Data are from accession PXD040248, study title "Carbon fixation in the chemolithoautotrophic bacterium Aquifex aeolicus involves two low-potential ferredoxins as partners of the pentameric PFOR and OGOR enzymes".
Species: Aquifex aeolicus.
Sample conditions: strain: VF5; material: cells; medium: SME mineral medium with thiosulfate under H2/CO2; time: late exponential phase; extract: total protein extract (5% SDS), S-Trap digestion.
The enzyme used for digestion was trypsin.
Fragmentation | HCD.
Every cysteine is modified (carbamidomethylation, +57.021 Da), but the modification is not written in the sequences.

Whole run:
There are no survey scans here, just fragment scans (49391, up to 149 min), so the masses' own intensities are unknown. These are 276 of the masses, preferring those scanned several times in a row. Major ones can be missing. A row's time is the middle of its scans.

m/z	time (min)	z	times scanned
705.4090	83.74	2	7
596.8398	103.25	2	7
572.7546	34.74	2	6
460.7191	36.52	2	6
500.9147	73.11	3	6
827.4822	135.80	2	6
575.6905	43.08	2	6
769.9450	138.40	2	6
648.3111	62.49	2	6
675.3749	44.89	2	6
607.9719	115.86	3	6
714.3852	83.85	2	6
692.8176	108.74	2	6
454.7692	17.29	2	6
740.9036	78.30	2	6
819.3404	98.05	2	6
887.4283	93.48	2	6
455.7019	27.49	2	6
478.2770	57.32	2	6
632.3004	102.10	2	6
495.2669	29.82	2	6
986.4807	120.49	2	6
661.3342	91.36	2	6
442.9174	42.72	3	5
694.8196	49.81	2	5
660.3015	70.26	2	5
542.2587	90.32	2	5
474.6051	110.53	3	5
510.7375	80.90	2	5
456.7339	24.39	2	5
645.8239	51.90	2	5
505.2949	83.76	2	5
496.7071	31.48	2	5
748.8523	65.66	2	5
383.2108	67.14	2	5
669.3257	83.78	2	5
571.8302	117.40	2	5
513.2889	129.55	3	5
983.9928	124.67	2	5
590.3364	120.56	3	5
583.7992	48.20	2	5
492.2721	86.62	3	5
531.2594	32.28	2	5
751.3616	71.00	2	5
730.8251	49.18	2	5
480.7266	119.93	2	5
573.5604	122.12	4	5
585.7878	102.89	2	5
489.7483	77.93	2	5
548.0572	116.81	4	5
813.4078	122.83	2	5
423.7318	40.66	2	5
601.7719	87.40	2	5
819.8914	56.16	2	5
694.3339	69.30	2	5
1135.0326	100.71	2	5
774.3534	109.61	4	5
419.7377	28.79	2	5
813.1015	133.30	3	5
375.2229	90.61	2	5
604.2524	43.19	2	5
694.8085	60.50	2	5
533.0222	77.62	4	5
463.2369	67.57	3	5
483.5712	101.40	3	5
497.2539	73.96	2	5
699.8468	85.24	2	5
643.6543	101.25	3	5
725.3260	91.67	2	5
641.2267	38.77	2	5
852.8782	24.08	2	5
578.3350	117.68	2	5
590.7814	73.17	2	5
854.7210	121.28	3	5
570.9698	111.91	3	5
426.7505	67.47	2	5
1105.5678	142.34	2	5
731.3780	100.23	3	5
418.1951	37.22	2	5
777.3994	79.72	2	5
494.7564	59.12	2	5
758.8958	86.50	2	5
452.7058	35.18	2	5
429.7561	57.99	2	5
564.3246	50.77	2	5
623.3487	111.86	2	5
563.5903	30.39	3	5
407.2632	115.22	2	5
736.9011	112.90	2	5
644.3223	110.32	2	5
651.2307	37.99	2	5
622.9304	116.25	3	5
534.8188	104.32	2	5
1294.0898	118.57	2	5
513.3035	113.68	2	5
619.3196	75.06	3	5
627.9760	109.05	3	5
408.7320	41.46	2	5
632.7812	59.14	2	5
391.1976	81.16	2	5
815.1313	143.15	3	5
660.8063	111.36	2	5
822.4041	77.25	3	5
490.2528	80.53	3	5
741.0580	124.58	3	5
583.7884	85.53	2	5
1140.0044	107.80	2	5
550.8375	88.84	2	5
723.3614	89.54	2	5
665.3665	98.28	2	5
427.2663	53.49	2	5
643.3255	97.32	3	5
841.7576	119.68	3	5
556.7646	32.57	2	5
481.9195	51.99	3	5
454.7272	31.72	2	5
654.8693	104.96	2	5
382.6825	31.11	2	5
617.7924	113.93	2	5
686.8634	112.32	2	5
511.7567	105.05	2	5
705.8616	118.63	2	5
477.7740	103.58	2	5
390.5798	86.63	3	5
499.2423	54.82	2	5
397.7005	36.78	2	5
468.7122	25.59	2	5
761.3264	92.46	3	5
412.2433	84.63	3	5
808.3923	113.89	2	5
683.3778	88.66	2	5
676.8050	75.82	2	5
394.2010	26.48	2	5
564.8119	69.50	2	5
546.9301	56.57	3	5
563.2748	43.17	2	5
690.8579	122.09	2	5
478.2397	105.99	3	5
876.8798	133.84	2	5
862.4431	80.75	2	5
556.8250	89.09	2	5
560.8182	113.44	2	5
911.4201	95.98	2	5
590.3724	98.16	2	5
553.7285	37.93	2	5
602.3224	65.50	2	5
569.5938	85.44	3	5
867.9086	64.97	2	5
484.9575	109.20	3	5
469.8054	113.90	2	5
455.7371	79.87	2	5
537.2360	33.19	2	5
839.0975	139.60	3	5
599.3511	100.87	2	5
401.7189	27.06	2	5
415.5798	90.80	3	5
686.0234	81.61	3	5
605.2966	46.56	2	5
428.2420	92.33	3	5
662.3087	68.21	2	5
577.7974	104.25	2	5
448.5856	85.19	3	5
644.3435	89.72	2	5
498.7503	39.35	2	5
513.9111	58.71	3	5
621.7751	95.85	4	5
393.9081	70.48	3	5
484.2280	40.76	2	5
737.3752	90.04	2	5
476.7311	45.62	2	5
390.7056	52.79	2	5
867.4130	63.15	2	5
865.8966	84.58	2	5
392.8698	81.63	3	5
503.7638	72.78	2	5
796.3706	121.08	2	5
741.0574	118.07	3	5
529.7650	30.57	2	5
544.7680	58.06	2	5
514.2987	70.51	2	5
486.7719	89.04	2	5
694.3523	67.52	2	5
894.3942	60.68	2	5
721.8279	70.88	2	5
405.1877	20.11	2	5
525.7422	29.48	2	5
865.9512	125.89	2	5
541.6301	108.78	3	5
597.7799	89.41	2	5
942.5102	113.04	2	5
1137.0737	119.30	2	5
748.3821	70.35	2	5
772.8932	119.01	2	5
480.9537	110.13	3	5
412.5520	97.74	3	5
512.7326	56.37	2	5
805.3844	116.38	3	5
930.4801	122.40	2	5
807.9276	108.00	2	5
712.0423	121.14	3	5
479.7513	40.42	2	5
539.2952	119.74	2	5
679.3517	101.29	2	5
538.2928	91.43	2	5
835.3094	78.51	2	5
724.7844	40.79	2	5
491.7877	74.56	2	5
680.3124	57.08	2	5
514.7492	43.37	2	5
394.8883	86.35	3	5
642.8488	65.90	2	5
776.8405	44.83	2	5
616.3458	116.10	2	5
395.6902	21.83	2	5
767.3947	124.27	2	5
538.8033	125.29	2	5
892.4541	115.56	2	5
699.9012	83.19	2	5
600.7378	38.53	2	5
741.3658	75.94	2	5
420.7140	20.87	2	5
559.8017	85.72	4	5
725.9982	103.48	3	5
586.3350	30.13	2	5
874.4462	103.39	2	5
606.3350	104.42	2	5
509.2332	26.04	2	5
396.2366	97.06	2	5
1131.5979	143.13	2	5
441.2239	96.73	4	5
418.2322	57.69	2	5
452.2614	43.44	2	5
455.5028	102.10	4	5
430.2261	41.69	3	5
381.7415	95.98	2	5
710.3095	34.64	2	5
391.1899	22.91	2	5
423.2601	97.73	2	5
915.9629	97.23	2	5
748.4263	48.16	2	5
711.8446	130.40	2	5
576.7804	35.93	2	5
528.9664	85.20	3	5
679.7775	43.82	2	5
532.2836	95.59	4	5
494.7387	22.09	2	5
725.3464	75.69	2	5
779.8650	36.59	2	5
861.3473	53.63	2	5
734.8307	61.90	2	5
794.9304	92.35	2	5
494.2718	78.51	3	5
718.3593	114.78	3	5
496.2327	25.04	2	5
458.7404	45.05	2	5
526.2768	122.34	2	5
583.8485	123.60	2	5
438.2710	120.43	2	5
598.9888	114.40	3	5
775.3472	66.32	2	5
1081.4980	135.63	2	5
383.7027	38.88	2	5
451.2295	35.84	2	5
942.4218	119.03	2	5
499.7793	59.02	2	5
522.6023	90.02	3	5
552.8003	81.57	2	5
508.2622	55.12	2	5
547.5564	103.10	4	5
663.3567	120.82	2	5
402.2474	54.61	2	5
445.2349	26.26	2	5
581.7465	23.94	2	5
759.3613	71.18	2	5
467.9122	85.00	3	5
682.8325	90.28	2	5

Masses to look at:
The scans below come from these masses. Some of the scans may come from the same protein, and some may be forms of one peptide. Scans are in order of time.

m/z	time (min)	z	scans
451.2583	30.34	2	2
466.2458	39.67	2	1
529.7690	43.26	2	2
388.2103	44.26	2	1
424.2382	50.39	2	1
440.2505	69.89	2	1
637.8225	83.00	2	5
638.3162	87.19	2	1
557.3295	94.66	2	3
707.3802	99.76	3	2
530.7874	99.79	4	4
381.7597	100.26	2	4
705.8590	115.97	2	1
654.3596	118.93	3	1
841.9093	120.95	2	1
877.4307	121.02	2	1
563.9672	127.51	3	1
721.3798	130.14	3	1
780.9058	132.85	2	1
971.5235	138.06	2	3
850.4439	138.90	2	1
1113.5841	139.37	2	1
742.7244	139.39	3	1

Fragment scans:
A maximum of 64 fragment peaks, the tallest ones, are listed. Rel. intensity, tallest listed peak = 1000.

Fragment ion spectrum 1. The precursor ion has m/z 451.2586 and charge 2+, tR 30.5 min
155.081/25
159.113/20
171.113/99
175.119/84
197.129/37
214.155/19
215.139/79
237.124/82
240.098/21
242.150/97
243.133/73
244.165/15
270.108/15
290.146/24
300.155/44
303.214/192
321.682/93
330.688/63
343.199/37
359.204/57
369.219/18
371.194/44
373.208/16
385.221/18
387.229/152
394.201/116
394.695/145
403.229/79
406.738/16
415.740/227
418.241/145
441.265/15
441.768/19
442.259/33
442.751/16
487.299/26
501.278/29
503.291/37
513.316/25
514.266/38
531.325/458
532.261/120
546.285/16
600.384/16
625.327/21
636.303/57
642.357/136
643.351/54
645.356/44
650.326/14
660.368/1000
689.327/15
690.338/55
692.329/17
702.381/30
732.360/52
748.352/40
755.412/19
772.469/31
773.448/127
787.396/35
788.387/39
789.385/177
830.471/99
Ranked matches:
* AGIELDRK (prob. 99%)
Assignments:
m/z 171.113: GI internal
m/z 214.155: a3
m/z 215.139: IE-CO internal
m/z 242.150: b3
m/z 243.133: IE internal
m/z 303.214: y2
m/z 321.682: y5-H2O^2
m/z 330.688: y5^2
m/z 343.199: a4
m/z 371.194: b4
m/z 385.221: LDR internal
m/z 387.229: y6^2
m/z 406.738: y7-H2O^2
m/z 415.740: y7^2
m/z 418.241: y3
m/z 513.316: y4-H2O
m/z 514.266: ELDR internal
m/z 531.325: y4
m/z 642.357: y5-H2O
m/z 660.368: y5
m/z 755.412: b7
m/z 773.448: y6
m/z 830.471: y7
Looks chimeric with: EGLLKPSR/2 at m/z 450.27, with y1 175.119, b3 300.155, y3 359.204, y4 487.299, y5 600.384

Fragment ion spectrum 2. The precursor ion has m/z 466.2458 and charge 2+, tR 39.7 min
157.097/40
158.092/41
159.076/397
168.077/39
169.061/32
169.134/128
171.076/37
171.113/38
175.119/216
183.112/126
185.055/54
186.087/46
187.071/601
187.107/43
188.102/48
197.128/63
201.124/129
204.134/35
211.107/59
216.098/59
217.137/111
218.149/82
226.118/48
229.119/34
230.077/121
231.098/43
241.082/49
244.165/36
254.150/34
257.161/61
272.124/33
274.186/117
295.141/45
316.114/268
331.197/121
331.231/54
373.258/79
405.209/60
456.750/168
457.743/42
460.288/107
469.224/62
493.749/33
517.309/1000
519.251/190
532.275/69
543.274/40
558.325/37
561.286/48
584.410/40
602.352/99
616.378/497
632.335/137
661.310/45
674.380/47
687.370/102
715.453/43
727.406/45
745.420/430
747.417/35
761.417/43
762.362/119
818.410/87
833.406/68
Ranked matches:
* GEEVGSVVR (prob. 99%)
Assignments:
m/z 157.097: VG internal
m/z 158.092: y1-NH3
m/z 159.076: a2
m/z 169.061: b2-H2O
m/z 175.119: y1
m/z 187.071: b2
m/z 187.107: SV internal
m/z 201.124: EV-CO internal
m/z 211.107: EV-H2O internal
m/z 229.119: EV internal
m/z 257.161: y2-NH3
m/z 274.186: y2
m/z 316.114: b3
m/z 373.258: y3
m/z 460.288: y4
m/z 517.309: y5
m/z 616.378: y6
m/z 727.406: y7-H2O
m/z 745.420: y7

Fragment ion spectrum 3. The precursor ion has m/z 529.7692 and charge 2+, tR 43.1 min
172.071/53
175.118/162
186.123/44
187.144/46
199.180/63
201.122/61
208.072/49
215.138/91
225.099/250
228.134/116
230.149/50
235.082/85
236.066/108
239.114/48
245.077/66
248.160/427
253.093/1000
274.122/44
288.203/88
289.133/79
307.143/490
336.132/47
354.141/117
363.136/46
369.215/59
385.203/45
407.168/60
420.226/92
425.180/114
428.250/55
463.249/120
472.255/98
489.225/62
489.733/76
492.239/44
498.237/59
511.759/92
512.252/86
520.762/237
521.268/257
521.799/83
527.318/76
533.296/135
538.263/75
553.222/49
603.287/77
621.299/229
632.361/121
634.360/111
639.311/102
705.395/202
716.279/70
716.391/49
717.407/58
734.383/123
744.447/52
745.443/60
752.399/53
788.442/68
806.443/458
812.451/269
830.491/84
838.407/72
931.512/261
Ranked matches:
* DHTALTLCK (prob. 99%)
Assignments:
m/z 187.144: LT-CO internal
m/z 215.138: LT internal
m/z 225.099: a2
m/z 235.082: b2-H2O
m/z 239.114: HT internal
m/z 253.093: b2
m/z 274.122: LC internal
m/z 289.133: y2-H2O
m/z 307.143: y2
m/z 336.132: b3-H2O
m/z 354.141: b3
m/z 407.168: b4-H2O
m/z 420.226: y3
m/z 425.180: b4
m/z 463.249: y8-H2O^2
m/z 472.255: y8^2
m/z 520.762: precursor-H2O^2
m/z 521.268: y4
m/z 538.263: b5
m/z 621.299: b6-H2O
m/z 634.360: y5
m/z 639.311: b6
m/z 705.395: y6
m/z 734.383: b7-H2O
m/z 752.399: b7
m/z 788.442: y7-H2O
m/z 806.443: y7

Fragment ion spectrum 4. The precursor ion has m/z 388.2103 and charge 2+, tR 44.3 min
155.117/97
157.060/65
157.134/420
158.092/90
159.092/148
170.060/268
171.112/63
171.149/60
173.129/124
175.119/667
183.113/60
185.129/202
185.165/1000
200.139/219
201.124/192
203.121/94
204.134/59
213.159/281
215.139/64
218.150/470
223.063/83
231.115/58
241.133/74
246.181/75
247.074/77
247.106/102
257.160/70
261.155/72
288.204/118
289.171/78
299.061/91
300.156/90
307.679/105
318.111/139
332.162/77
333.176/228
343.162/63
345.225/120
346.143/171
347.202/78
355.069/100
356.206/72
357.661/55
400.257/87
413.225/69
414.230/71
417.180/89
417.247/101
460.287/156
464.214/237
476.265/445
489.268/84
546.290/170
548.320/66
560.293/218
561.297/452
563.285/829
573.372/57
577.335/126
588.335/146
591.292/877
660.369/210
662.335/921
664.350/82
Ranked matches:
* LADMAVR (prob. 98%)
Assignments:
m/z 157.134: a2
m/z 158.092: y1-NH3
m/z 175.119: y1
m/z 185.129: b2
m/z 257.160: y2-NH3
m/z 300.156: b3
m/z 318.111: ADM internal
m/z 345.225: y3
m/z 417.180: DMAV internal
m/z 476.265: y4
m/z 591.292: y5
m/z 662.335: y6

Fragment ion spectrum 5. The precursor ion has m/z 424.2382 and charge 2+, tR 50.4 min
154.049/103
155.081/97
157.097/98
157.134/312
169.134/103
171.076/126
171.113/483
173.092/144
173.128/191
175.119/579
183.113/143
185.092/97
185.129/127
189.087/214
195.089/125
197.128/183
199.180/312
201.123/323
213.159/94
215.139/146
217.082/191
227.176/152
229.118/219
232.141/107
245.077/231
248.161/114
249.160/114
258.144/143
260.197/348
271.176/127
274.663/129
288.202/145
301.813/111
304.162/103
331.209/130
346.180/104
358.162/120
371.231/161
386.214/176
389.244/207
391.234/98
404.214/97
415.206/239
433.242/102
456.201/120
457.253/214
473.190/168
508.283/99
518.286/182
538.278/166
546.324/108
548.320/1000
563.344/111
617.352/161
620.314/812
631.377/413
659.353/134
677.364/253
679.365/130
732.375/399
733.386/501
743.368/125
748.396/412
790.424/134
Ranked matches:
* VAEPYIR (prob. 99%)
Assignments:
m/z 171.113: b2
m/z 175.119: y1
m/z 271.176: y2-NH3
m/z 274.663: y4^2
m/z 288.202: y2
m/z 548.320: y4
m/z 659.353: y5-H2O
m/z 677.364: y5
m/z 748.396: y6

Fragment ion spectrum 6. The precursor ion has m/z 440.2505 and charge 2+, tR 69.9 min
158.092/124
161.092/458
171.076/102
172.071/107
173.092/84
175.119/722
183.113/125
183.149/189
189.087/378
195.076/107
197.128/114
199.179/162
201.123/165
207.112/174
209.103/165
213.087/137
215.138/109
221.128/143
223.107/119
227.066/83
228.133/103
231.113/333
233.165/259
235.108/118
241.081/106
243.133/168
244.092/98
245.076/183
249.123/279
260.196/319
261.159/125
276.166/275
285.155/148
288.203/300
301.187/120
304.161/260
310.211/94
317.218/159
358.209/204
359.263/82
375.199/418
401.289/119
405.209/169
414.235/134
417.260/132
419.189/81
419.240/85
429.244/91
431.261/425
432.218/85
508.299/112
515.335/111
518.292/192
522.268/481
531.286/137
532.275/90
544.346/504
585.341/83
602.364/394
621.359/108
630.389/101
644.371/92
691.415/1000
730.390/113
Ranked matches:
* STFINGLK (prob. 99%)
Assignments:
m/z 161.092: a2
m/z 171.076: b2-H2O
m/z 189.087: b2
m/z 260.196: y2
m/z 285.155: ING internal
m/z 317.218: y3
m/z 414.235: y4-NH3
m/z 431.261: y4
m/z 544.346: y5
m/z 691.415: y6

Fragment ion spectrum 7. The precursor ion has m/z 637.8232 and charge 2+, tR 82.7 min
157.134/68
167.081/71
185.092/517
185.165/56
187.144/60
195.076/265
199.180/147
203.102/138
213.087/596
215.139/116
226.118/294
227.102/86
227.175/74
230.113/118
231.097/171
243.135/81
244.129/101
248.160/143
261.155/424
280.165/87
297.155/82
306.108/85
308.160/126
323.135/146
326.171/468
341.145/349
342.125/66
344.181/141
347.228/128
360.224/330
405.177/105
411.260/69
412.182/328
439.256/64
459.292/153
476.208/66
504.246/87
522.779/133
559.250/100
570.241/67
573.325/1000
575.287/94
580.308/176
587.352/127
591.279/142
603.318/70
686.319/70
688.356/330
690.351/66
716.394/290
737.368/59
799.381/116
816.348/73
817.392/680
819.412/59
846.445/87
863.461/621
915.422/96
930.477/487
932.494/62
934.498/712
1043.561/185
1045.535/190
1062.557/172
Ranked matches:
* DPQAFEQVVNK (prob. 99%)
Assignments:
m/z 185.092: a2
m/z 195.076: b2-H2O
m/z 213.087: b2
m/z 226.118: PQ internal
m/z 244.129: y2-NH3
m/z 261.155: y2
m/z 297.155: PQA internal
m/z 323.135: b3-H2O
m/z 341.145: b3
m/z 360.224: y3
m/z 405.177: FEQ internal
m/z 412.182: b4
m/z 459.292: y4
m/z 504.246: FEQV internal
m/z 522.779: y9-H2O^2
m/z 559.250: b5
m/z 580.308: y10^2
m/z 587.352: y5
m/z 716.394: y6
m/z 816.348: b7
m/z 863.461: y7
m/z 915.422: b8
m/z 934.498: y8
m/z 1045.535: y9-NH3
m/z 1062.557: y9

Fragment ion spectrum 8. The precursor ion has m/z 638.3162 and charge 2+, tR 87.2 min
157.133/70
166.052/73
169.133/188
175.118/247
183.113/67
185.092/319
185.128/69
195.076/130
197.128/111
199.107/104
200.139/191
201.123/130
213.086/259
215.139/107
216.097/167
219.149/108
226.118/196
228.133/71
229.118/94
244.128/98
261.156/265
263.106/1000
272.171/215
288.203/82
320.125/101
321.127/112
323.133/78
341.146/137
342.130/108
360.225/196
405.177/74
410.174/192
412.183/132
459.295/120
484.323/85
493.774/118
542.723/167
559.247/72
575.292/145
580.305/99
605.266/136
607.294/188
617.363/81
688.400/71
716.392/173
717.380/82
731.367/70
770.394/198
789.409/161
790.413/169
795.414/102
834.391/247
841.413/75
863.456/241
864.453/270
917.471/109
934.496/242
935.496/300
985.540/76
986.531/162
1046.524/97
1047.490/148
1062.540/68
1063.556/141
Against scan 7, the neutral mass is about 0.99 Da heavier. The peaks in common include scan 7's b2, b3, b4, b5, y2, y3 and y4. Shifted by that mass: scan 7's y6 to 717.380, y7 to 864.453, y8 to 935.496, y9 to 1063.556.
Ranked matches:
* DPQAFEQ[+0.9840]VVNK (prob. 90%)
Assignments:
m/z 185.092: a2
m/z 195.076: b2-H2O
m/z 213.086: b2
m/z 244.128: y2-NH3
m/z 261.156: y2
m/z 323.133: b3-H2O
m/z 341.146: b3
m/z 360.225: y3
m/z 412.183: b4
m/z 459.295: y4
m/z 559.247: b5
m/z 717.380: y6
m/z 864.453: y7
m/z 917.471: y8-H2O
m/z 935.496: y8
m/z 1046.524: y9-NH3
m/z 1063.556: y9

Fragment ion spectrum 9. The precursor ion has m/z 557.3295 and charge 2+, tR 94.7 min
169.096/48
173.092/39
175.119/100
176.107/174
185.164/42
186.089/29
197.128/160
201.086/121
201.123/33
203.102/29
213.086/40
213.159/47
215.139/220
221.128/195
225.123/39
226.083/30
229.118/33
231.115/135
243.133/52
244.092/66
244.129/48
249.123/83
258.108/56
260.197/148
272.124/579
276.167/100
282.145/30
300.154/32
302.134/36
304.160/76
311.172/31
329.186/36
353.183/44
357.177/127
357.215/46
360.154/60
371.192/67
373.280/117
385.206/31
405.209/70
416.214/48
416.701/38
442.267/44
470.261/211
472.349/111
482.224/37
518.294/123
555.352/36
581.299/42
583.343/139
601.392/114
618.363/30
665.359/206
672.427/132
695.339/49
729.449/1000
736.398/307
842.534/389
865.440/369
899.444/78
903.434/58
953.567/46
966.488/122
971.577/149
Ranked matches:
* AAEIGAEVLIK (prob. 99%)
Assignments:
m/z 244.129: a3
m/z 258.108: GAE internal
m/z 260.197: y2
m/z 272.124: b3
m/z 282.145: EIG-H2O internal
m/z 300.154: EIG internal
m/z 357.177: GAEV internal
m/z 357.215: a4
m/z 371.192: AEIG internal
m/z 373.280: y3
m/z 385.206: b4
m/z 472.349: y4
m/z 601.392: y5
m/z 672.427: y6
m/z 729.449: y7
m/z 842.534: y8
m/z 953.567: y9-H2O
m/z 971.577: y9

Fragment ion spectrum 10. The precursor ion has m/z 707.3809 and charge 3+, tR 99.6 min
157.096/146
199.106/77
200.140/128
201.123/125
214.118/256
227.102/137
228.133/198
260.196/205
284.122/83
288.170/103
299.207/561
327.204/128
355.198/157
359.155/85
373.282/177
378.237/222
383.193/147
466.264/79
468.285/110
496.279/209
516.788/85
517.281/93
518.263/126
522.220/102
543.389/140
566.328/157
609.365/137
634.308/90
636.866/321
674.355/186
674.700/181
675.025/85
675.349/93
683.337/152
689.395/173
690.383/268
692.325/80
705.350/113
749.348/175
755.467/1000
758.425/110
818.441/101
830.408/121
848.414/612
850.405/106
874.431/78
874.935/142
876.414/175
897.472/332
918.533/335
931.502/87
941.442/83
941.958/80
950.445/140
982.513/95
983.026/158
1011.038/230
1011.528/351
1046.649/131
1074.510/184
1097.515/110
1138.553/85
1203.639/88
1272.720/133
Ranked matches:
* VGGIYDKDPEKYPDAVLIK (prob. 99%)
Assignments:
m/z 157.096: b2
m/z 199.106: PE-CO internal
m/z 214.118: b3
m/z 227.102: PE internal
m/z 228.133: GGI internal
m/z 260.196: y2
m/z 284.122: PDA internal
m/z 299.207: a4
m/z 327.204: b4
m/z 355.198: PEK internal
m/z 359.155: DKD internal
m/z 373.282: y3
m/z 378.237: y7^2
m/z 383.193: PDAV internal
m/z 496.279: PDAVL internal
m/z 518.263: PEKY internal
m/z 522.220: YDKD internal
m/z 543.389: y5
m/z 609.365: PDAVLI internal
m/z 636.866: y11^2
m/z 674.355: y18^3
m/z 683.337: b12^2
m/z 755.467: y7
m/z 758.425: y13^2
m/z 830.408: b8-H2O
m/z 848.414: b8
m/z 874.431: b16^2
m/z 874.935: b16^2 13C
m/z 897.472: y15^2
m/z 918.533: y8
m/z 982.513: y17^2
m/z 1011.038: y18^2
m/z 1074.510: b10
m/z 1272.720: y11

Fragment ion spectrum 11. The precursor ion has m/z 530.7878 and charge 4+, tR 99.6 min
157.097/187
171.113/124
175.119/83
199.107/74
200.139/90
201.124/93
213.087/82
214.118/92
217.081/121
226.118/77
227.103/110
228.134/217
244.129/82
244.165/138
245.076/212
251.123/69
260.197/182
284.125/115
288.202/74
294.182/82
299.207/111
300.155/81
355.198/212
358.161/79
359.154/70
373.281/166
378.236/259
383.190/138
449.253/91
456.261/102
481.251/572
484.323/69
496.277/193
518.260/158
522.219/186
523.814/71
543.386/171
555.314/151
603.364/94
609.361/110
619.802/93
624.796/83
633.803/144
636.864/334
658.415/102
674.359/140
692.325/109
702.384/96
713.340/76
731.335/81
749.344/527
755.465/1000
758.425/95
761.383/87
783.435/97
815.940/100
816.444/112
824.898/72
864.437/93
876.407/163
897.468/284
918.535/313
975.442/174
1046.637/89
Same neutral mass as scan 10, in a different charge state and at about the same time. The peaks in common include that scan's y5, y7, y7^2, y8, y11^2, y13^2, y15^2 and y18^3.
Ranked matches:
* VGGIYDKDPEKYPDAVLIK (prob. 99%)
Assignments:
m/z 157.097: b2
m/z 214.118: b3
m/z 228.134: GGI internal
m/z 260.197: y2
m/z 284.125: PDA internal
m/z 355.198: PEK internal
m/z 359.154: DKD internal
m/z 373.281: y3
m/z 378.236: y7^2
m/z 383.190: PDAV internal
m/z 496.277: PDAVL internal
m/z 518.260: PEKY internal
m/z 522.219: YDKD internal
m/z 523.814: y9^2
m/z 543.386: y5
m/z 609.361: PDAVLI internal
m/z 636.864: y11^2
m/z 658.415: y6
m/z 674.359: y18^3
m/z 755.465: y7
m/z 758.425: y13^2
m/z 815.940: y14^2
m/z 816.444: y14^2 13C
m/z 824.898: b15^2
m/z 897.468: y15^2
m/z 918.535: y8

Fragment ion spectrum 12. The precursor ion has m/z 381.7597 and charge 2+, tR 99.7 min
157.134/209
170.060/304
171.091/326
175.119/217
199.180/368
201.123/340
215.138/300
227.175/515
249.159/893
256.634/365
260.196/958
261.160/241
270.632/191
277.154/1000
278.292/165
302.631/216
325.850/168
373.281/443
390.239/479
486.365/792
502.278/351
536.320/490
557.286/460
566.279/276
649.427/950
Ranked matches: unassigned

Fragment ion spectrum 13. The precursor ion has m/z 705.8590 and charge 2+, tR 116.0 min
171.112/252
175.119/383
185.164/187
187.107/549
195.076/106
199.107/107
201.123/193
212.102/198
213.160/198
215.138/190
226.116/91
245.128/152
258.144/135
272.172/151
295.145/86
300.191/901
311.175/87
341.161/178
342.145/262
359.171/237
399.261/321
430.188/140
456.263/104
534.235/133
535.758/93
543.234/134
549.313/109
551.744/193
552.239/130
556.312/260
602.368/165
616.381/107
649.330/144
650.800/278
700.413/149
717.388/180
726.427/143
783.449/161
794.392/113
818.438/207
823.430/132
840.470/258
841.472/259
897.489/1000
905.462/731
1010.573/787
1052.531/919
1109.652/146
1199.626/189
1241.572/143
Ranked matches:
* NPFFSTDTAAALR (prob. 90%)
Assignments:
m/z 175.119: y1
m/z 195.076: b2-NH3
m/z 212.102: b2
m/z 341.161: b3-H2O
m/z 342.145: b3-NH3
m/z 359.171: b3
m/z 602.368: y6
m/z 717.388: y7
m/z 818.438: y8
m/z 905.462: y9
m/z 1052.531: y10
m/z 1199.626: y11

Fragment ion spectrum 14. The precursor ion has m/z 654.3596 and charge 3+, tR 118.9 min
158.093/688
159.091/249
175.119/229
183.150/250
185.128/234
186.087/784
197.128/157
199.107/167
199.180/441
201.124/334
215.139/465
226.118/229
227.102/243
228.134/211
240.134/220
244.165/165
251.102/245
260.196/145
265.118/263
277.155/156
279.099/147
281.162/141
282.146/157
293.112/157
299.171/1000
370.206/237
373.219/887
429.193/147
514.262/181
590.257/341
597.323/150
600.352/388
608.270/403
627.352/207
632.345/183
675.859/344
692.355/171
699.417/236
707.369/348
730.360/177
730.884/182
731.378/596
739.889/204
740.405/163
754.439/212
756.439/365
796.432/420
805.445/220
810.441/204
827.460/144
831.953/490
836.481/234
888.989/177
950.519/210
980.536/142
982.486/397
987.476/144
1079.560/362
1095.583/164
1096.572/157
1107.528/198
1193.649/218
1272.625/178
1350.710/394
Ranked matches:
* NALALQSALENHVNIPTR (prob. 99%)
Assignments:
m/z 158.093: a2
m/z 175.119: y1
m/z 185.128: AL internal
m/z 186.087: b2
m/z 199.107: PT internal
m/z 228.134: NI internal
m/z 281.162: b3-H2O
m/z 282.146: b3-NH3
m/z 299.171: b3
m/z 370.206: b4
m/z 373.219: y3
m/z 600.352: y5
m/z 632.345: y11^2
m/z 675.859: y12^2
m/z 699.417: y6
m/z 730.884: y13-H2O^2
m/z 731.378: y13-NH3^2
m/z 739.889: y13^2
m/z 796.432: y14^2
m/z 831.953: y15^2
m/z 836.481: y7
m/z 950.519: y8
m/z 1079.560: y9
m/z 1350.710: y12

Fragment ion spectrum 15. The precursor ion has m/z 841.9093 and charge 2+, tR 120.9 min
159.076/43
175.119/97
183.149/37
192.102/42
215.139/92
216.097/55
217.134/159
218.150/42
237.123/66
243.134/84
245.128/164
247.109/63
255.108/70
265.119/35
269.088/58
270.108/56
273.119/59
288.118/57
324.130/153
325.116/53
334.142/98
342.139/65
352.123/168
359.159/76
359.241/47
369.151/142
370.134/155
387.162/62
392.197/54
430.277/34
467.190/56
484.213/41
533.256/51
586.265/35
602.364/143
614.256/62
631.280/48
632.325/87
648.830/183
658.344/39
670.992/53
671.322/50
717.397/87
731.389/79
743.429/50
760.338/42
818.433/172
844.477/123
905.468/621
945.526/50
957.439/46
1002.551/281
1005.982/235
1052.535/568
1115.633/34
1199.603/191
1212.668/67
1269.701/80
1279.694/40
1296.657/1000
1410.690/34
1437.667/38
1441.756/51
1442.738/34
Relative to scan 13, the neutral mass is about 272.10 Da heavier. The peaks in common include that scan's y1, y6, y8, y9, y10 and y11. Moved by the same mass: that scan's b2 to 484.213 (b6 here), b3 to 631.280 (b7 here).
Ranked matches:
* GGTGNPFFSTDTAAALR (prob. 99%)
Assignments:
m/z 159.076: GT internal
m/z 175.119: y1
m/z 216.097: b3
m/z 217.134: PF-CO internal
m/z 245.128: PF internal
m/z 255.108: b4-H2O
m/z 270.108: DTA-H2O internal
m/z 273.119: b4
m/z 288.118: DTA internal
m/z 359.241: y3
m/z 369.151: b5-H2O
m/z 370.134: b5-NH3
m/z 387.162: b5
m/z 392.197: PFF internal
m/z 430.277: y4
m/z 467.190: b6-NH3
m/z 484.213: b6
m/z 602.364: y6
m/z 614.256: b7-NH3
m/z 631.280: b7
m/z 648.830: y12^2
m/z 760.338: b8-H2O
m/z 818.433: y8
m/z 905.468: y9
m/z 1052.535: y10
m/z 1199.603: y11
m/z 1296.657: y12
m/z 1410.690: y13

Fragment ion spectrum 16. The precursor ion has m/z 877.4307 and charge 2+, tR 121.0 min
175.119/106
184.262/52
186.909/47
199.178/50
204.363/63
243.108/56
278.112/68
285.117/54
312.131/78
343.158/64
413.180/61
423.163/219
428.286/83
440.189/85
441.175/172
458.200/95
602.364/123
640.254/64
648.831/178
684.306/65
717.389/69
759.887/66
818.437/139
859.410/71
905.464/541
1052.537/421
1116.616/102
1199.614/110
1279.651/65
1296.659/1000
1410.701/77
Against scan 15, the neutral mass is about 71.04 Da heavier. Recurring here: scan 15's y6, y8, y9, y10, y11, y12, y12^2 and y13. Shifted by that mass: scan 15's b5 to 458.200 (b6 here).
Ranked matches:
* AGGTGNPFFSTDTAAALR (prob. 99%)
Assignments:
m/z 175.119: y1
m/z 440.189: b6-H2O
m/z 441.175: b6-NH3
m/z 458.200: b6
m/z 602.364: y6
m/z 648.831: y12^2
m/z 684.306: b8-H2O
m/z 717.389: y7
m/z 818.437: y8
m/z 905.464: y9
m/z 1052.537: y10
m/z 1199.614: y11
m/z 1296.659: y12
m/z 1410.701: y13

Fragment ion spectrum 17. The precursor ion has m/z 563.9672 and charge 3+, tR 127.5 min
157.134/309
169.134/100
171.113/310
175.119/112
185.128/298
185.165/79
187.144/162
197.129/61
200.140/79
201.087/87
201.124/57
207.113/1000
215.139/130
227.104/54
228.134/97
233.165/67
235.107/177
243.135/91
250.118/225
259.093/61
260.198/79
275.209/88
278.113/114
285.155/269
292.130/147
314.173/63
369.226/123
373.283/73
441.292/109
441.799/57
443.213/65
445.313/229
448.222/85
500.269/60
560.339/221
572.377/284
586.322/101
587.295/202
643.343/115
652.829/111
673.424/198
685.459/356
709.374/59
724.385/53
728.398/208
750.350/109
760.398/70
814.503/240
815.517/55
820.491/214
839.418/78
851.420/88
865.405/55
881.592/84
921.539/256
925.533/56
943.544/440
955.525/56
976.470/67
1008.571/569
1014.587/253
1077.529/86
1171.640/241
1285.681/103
Ranked matches:
* AYGLNYSTFIN[+0.9840]GLKK (prob. 99%)
Assignments:
m/z 207.113: a2
m/z 235.107: b2
m/z 275.209: y2
m/z 285.155: GLN internal
m/z 292.130: b3
m/z 445.313: y4
m/z 448.222: YGLN internal
m/z 560.339: y5
m/z 586.322: y10^2
m/z 643.343: y11^2
m/z 673.424: y6
m/z 728.398: y13^2
m/z 820.491: y7
m/z 921.539: y8
m/z 1008.571: y9
m/z 1171.640: y10
m/z 1285.681: y11

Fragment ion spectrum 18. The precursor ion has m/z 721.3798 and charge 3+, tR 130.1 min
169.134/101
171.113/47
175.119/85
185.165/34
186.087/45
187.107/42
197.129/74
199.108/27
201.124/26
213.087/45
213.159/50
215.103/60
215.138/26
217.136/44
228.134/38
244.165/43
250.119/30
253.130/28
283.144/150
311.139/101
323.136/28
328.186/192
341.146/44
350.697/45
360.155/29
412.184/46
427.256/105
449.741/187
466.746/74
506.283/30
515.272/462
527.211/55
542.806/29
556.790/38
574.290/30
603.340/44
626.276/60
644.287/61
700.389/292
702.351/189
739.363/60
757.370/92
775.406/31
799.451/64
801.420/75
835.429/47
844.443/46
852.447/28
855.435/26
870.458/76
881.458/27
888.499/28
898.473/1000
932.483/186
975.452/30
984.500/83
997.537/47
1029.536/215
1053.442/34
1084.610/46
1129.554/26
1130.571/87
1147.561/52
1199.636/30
Ranked matches: unknown

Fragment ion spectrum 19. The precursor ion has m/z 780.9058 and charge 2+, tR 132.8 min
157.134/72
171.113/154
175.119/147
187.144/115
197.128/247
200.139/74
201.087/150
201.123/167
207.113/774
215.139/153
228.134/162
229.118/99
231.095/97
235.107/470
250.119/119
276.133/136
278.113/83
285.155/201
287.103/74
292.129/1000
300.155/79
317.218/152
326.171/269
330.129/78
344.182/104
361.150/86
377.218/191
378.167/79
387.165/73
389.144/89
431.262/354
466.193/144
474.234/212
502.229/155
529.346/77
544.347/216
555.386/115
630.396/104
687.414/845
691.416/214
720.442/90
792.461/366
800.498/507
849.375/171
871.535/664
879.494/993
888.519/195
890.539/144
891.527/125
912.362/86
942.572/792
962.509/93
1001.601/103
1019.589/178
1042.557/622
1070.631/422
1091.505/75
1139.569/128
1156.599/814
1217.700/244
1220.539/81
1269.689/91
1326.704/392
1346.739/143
Compared with scan 6, this peptide measures about 681.31 Da heavier. Recurring here: scan 6's y3, y4, y5 and y6.
Ranked matches:
* AYGLNYSTFINGLK (prob. 99%)
Assignments:
m/z 171.113: GL internal
m/z 200.139: LN-CO internal
m/z 207.113: a2
m/z 228.134: LN internal
m/z 235.107: b2
m/z 250.119: NY-CO internal
m/z 278.113: NY internal
m/z 285.155: GLN internal
m/z 292.129: b3
m/z 317.218: y3
m/z 431.262: y4
m/z 466.193: NYST internal
m/z 502.229: b5-NH3
m/z 544.347: y5
m/z 691.416: y6
m/z 792.461: y7
m/z 879.494: y8
m/z 1042.557: y9
m/z 1139.569: y10-NH3
m/z 1156.599: y10
m/z 1269.689: y11
m/z 1326.704: y12
Looks chimeric with: ITEFQAAIGTLQLR/2 at m/z 780.94, with y1 175.119, b2 215.139, b3 344.182, y4 529.346, y5 630.396, y6 687.414, y7 800.498, y8 871.535, y9 942.572, y10 1070.631, y11 1217.700, y12 1346.739

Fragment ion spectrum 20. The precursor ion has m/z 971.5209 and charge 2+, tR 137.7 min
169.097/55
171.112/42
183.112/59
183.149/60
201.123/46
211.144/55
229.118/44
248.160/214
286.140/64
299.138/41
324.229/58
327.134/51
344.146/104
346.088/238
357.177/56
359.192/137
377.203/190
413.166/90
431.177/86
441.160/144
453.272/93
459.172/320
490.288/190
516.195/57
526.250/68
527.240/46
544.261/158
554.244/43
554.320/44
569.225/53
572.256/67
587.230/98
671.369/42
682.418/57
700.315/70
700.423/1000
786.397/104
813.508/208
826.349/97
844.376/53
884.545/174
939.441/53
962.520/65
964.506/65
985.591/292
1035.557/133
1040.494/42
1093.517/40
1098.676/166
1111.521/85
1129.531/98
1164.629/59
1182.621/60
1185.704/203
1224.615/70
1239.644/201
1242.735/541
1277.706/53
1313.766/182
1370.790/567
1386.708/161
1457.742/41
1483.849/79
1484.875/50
Ranked matches:
* VALSNAFGFGGTNATLVFR (prob. 90%)
Assignments:
m/z 171.112: b2
m/z 786.397: y15^2
m/z 1035.557: y10
m/z 1182.621: y11
m/z 1239.644: y12
m/z 1386.708: y13
m/z 1457.742: y14

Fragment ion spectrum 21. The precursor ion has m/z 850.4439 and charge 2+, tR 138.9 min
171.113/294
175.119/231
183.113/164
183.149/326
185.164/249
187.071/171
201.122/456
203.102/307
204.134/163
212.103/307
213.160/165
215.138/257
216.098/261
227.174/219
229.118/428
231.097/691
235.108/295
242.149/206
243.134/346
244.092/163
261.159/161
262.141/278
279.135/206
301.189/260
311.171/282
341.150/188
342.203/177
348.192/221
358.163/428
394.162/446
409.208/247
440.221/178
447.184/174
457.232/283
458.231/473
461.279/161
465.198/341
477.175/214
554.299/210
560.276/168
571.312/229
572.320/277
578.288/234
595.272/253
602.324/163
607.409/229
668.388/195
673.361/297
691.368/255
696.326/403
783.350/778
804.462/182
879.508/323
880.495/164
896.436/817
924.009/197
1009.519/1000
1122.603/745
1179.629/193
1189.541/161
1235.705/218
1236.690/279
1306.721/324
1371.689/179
Ranked matches:
* TEYALLLLSTGEFDK (prob. 99%)
Assignments:
m/z 183.113: LS-H2O internal
m/z 187.071: GE internal
m/z 201.122: LS internal
m/z 203.102: a2
m/z 227.174: LL internal
m/z 231.097: b2
m/z 235.108: YA internal
m/z 262.141: y2
m/z 348.192: YAL internal
m/z 394.162: b3
m/z 409.208: y3
m/z 447.184: b4-H2O
m/z 461.279: YALL internal
m/z 465.198: b4
m/z 560.276: b5-H2O
m/z 578.288: b5
m/z 595.272: y5
m/z 673.361: b6-H2O
m/z 691.368: b6
m/z 696.326: y6
m/z 783.350: y7
m/z 804.462: b7
m/z 896.436: y8
m/z 1009.519: y9
m/z 1122.603: y10
m/z 1235.705: y11
m/z 1306.721: y12

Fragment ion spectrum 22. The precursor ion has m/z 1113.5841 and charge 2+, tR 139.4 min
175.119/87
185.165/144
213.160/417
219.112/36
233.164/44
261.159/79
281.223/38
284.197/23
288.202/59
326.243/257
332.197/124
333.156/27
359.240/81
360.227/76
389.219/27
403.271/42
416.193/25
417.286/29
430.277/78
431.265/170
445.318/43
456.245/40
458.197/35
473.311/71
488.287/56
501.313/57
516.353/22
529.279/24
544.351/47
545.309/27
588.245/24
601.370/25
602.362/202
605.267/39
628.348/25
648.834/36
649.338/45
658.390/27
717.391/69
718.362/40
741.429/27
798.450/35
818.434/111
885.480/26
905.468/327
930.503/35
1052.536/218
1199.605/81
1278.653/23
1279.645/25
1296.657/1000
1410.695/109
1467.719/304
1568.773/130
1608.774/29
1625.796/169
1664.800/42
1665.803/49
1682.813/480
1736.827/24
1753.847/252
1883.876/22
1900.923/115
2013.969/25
Relative to scan 16, the neutral mass is about 472.31 Da heavier. Shared peaks include that scan's y7, y8, y9, y10, y11, y12, y12^2 and y13. Shifted by that mass: that scan's b6 to 930.503 (b10 here).
Ranked matches:
* IVIFAGGTGNPFFSTDTAAALR (prob. 99%)
Assignments:
m/z 175.119: y1
m/z 185.165: a2
m/z 213.160: b2
m/z 219.112: FA internal
m/z 233.164: IF-CO internal
m/z 261.159: IF internal
m/z 288.202: y2
m/z 326.243: b3
m/z 332.197: IFA internal
m/z 333.156: FAGG internal
m/z 359.240: y3
m/z 360.227: VIF internal
m/z 389.219: IFAG internal
m/z 416.193: GNPF internal
m/z 430.277: y4
m/z 431.265: VIFA internal
m/z 445.318: a4
m/z 473.311: b4
m/z 501.313: y5
m/z 516.353: a5
m/z 544.351: b5
m/z 601.370: b6
m/z 602.362: y6
m/z 648.834: y12^2
m/z 649.338: y12^2 13C
m/z 658.390: b7
m/z 717.391: y7
m/z 741.429: b8-H2O
m/z 798.450: b9-H2O
m/z 818.434: y8
m/z 905.468: y9
m/z 930.503: b10
m/z 1052.536: y10
m/z 1199.605: y11
m/z 1278.653: y12-H2O
m/z 1296.657: y12
m/z 1410.695: y13
m/z 1467.719: y14
m/z 1568.773: y15
m/z 1608.774: y16-NH3
m/z 1625.796: y16
m/z 1664.800: y17-H2O
m/z 1665.803: y17-H2O 13C
m/z 1682.813: y17
m/z 1736.827: y18-NH3
m/z 1753.847: y18
m/z 1883.876: y19-NH3
m/z 1900.923: y19

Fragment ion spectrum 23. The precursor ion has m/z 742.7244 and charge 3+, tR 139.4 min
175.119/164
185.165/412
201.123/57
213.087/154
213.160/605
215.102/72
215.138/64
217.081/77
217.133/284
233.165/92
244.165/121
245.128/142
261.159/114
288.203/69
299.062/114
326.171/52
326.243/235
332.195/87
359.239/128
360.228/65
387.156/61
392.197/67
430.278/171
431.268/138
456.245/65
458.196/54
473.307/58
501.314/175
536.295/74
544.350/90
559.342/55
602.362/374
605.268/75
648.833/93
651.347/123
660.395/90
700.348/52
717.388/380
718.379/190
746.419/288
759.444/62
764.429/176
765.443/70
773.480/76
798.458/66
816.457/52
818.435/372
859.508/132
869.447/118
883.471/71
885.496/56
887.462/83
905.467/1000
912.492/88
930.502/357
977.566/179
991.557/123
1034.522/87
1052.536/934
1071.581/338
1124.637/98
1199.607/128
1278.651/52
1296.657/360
Same neutral mass as scan 22, in a different charge state and at about the same time. Shared peaks include scan 22's y6, y7, y8, y9, y10, y11, y12 and y12^2.
Ranked matches:
* IVIFAGGTGNPFFSTDTAAALR (prob. 99%)
Assignments:
m/z 175.119: y1
m/z 185.165: a2
m/z 213.160: b2
m/z 217.081: TD internal
m/z 217.133: PF-CO internal
m/z 233.165: IF-CO internal
m/z 245.128: PF internal
m/z 261.159: IF internal
m/z 288.203: y2
m/z 326.243: b3
m/z 332.195: IFA internal
m/z 359.239: y3
m/z 360.228: VIF internal
m/z 392.197: PFF internal
m/z 430.278: y4
m/z 431.268: VIFA internal
m/z 473.307: b4
m/z 501.314: y5
m/z 544.350: b5
m/z 602.362: y6
m/z 648.833: y12^2
m/z 717.388: y7
m/z 759.444: b8
m/z 816.457: b9
m/z 818.435: y8
m/z 887.462: y9-H2O
m/z 905.467: y9
m/z 912.492: b10-H2O
m/z 930.502: b10
m/z 1034.522: y10-H2O
m/z 1052.536: y10
m/z 1199.607: y11
m/z 1278.651: y12-H2O
m/z 1296.657: y12
Looks chimeric with: HILESAILGGYPDLPEVFVR/3 at m/z 742.41, with b6 651.347, y6 746.419, b7 764.429, y7 859.508, b10 991.557, y9 1071.581

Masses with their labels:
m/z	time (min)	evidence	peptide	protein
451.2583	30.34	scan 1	AGIELDRK	rplT
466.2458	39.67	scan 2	GEEVGSVVR	pyrH
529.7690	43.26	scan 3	DHTALTLCK	pyrH
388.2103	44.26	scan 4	LADMAVR	rplT
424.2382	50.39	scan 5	VAEPYIR	pyrH
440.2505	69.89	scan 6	STFINGLK	rplT
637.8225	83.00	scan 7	DPQAFEQVVNK	rplT
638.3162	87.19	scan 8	DPQAFEQ[+0.9840]VVNK	rplT
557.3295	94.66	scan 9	AAEIGAEVLIK	pyrH
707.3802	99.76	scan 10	VGGIYDKDPEKYPDAVLIK	pyrH
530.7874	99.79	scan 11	VGGIYDKDPEKYPDAVLIK	pyrH
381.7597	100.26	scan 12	unassigned	-
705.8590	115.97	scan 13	NPFFSTDTAAALR	pyrH
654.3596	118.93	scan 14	NALALQSALENHVNIPTR	pyrH
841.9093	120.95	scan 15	GGTGNPFFSTDTAAALR	pyrH
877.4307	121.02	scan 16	AGGTGNPFFSTDTAAALR	pyrH
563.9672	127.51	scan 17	AYGLNYSTFIN[+0.9840]GLKK	rplT
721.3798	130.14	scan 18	unassigned	-
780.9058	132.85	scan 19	AYGLNYSTFINGLK	rplT
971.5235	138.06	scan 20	VALSNAFGFGGTNATLVFR	fabF
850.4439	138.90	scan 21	TEYALLLLSTGEFDK	Uncharacterized protein (O67021)
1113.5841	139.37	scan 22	IVIFAGGTGNPFFSTDTAAALR	pyrH
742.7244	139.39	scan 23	IVIFAGGTGNPFFSTDTAAALR	pyrH

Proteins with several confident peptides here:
- Scans 1, 4, 6, 7, 8, 17 and 19: 6 peptides of Large ribosomal subunit protein bL20 (rplT, O67086). These scans cover residues 69-91 and 93-110 of its 118 residues.
- Scans 2, 3, 5, 9, 10, 11, 13, 14, 15, 16, 22 and 23: 10 peptides of Uridylate kinase (pyrH, O66929). These scans cover residues 85-102, 112-118, 130-162, 166-184, 200-208 and 231-239 of its 240 residues.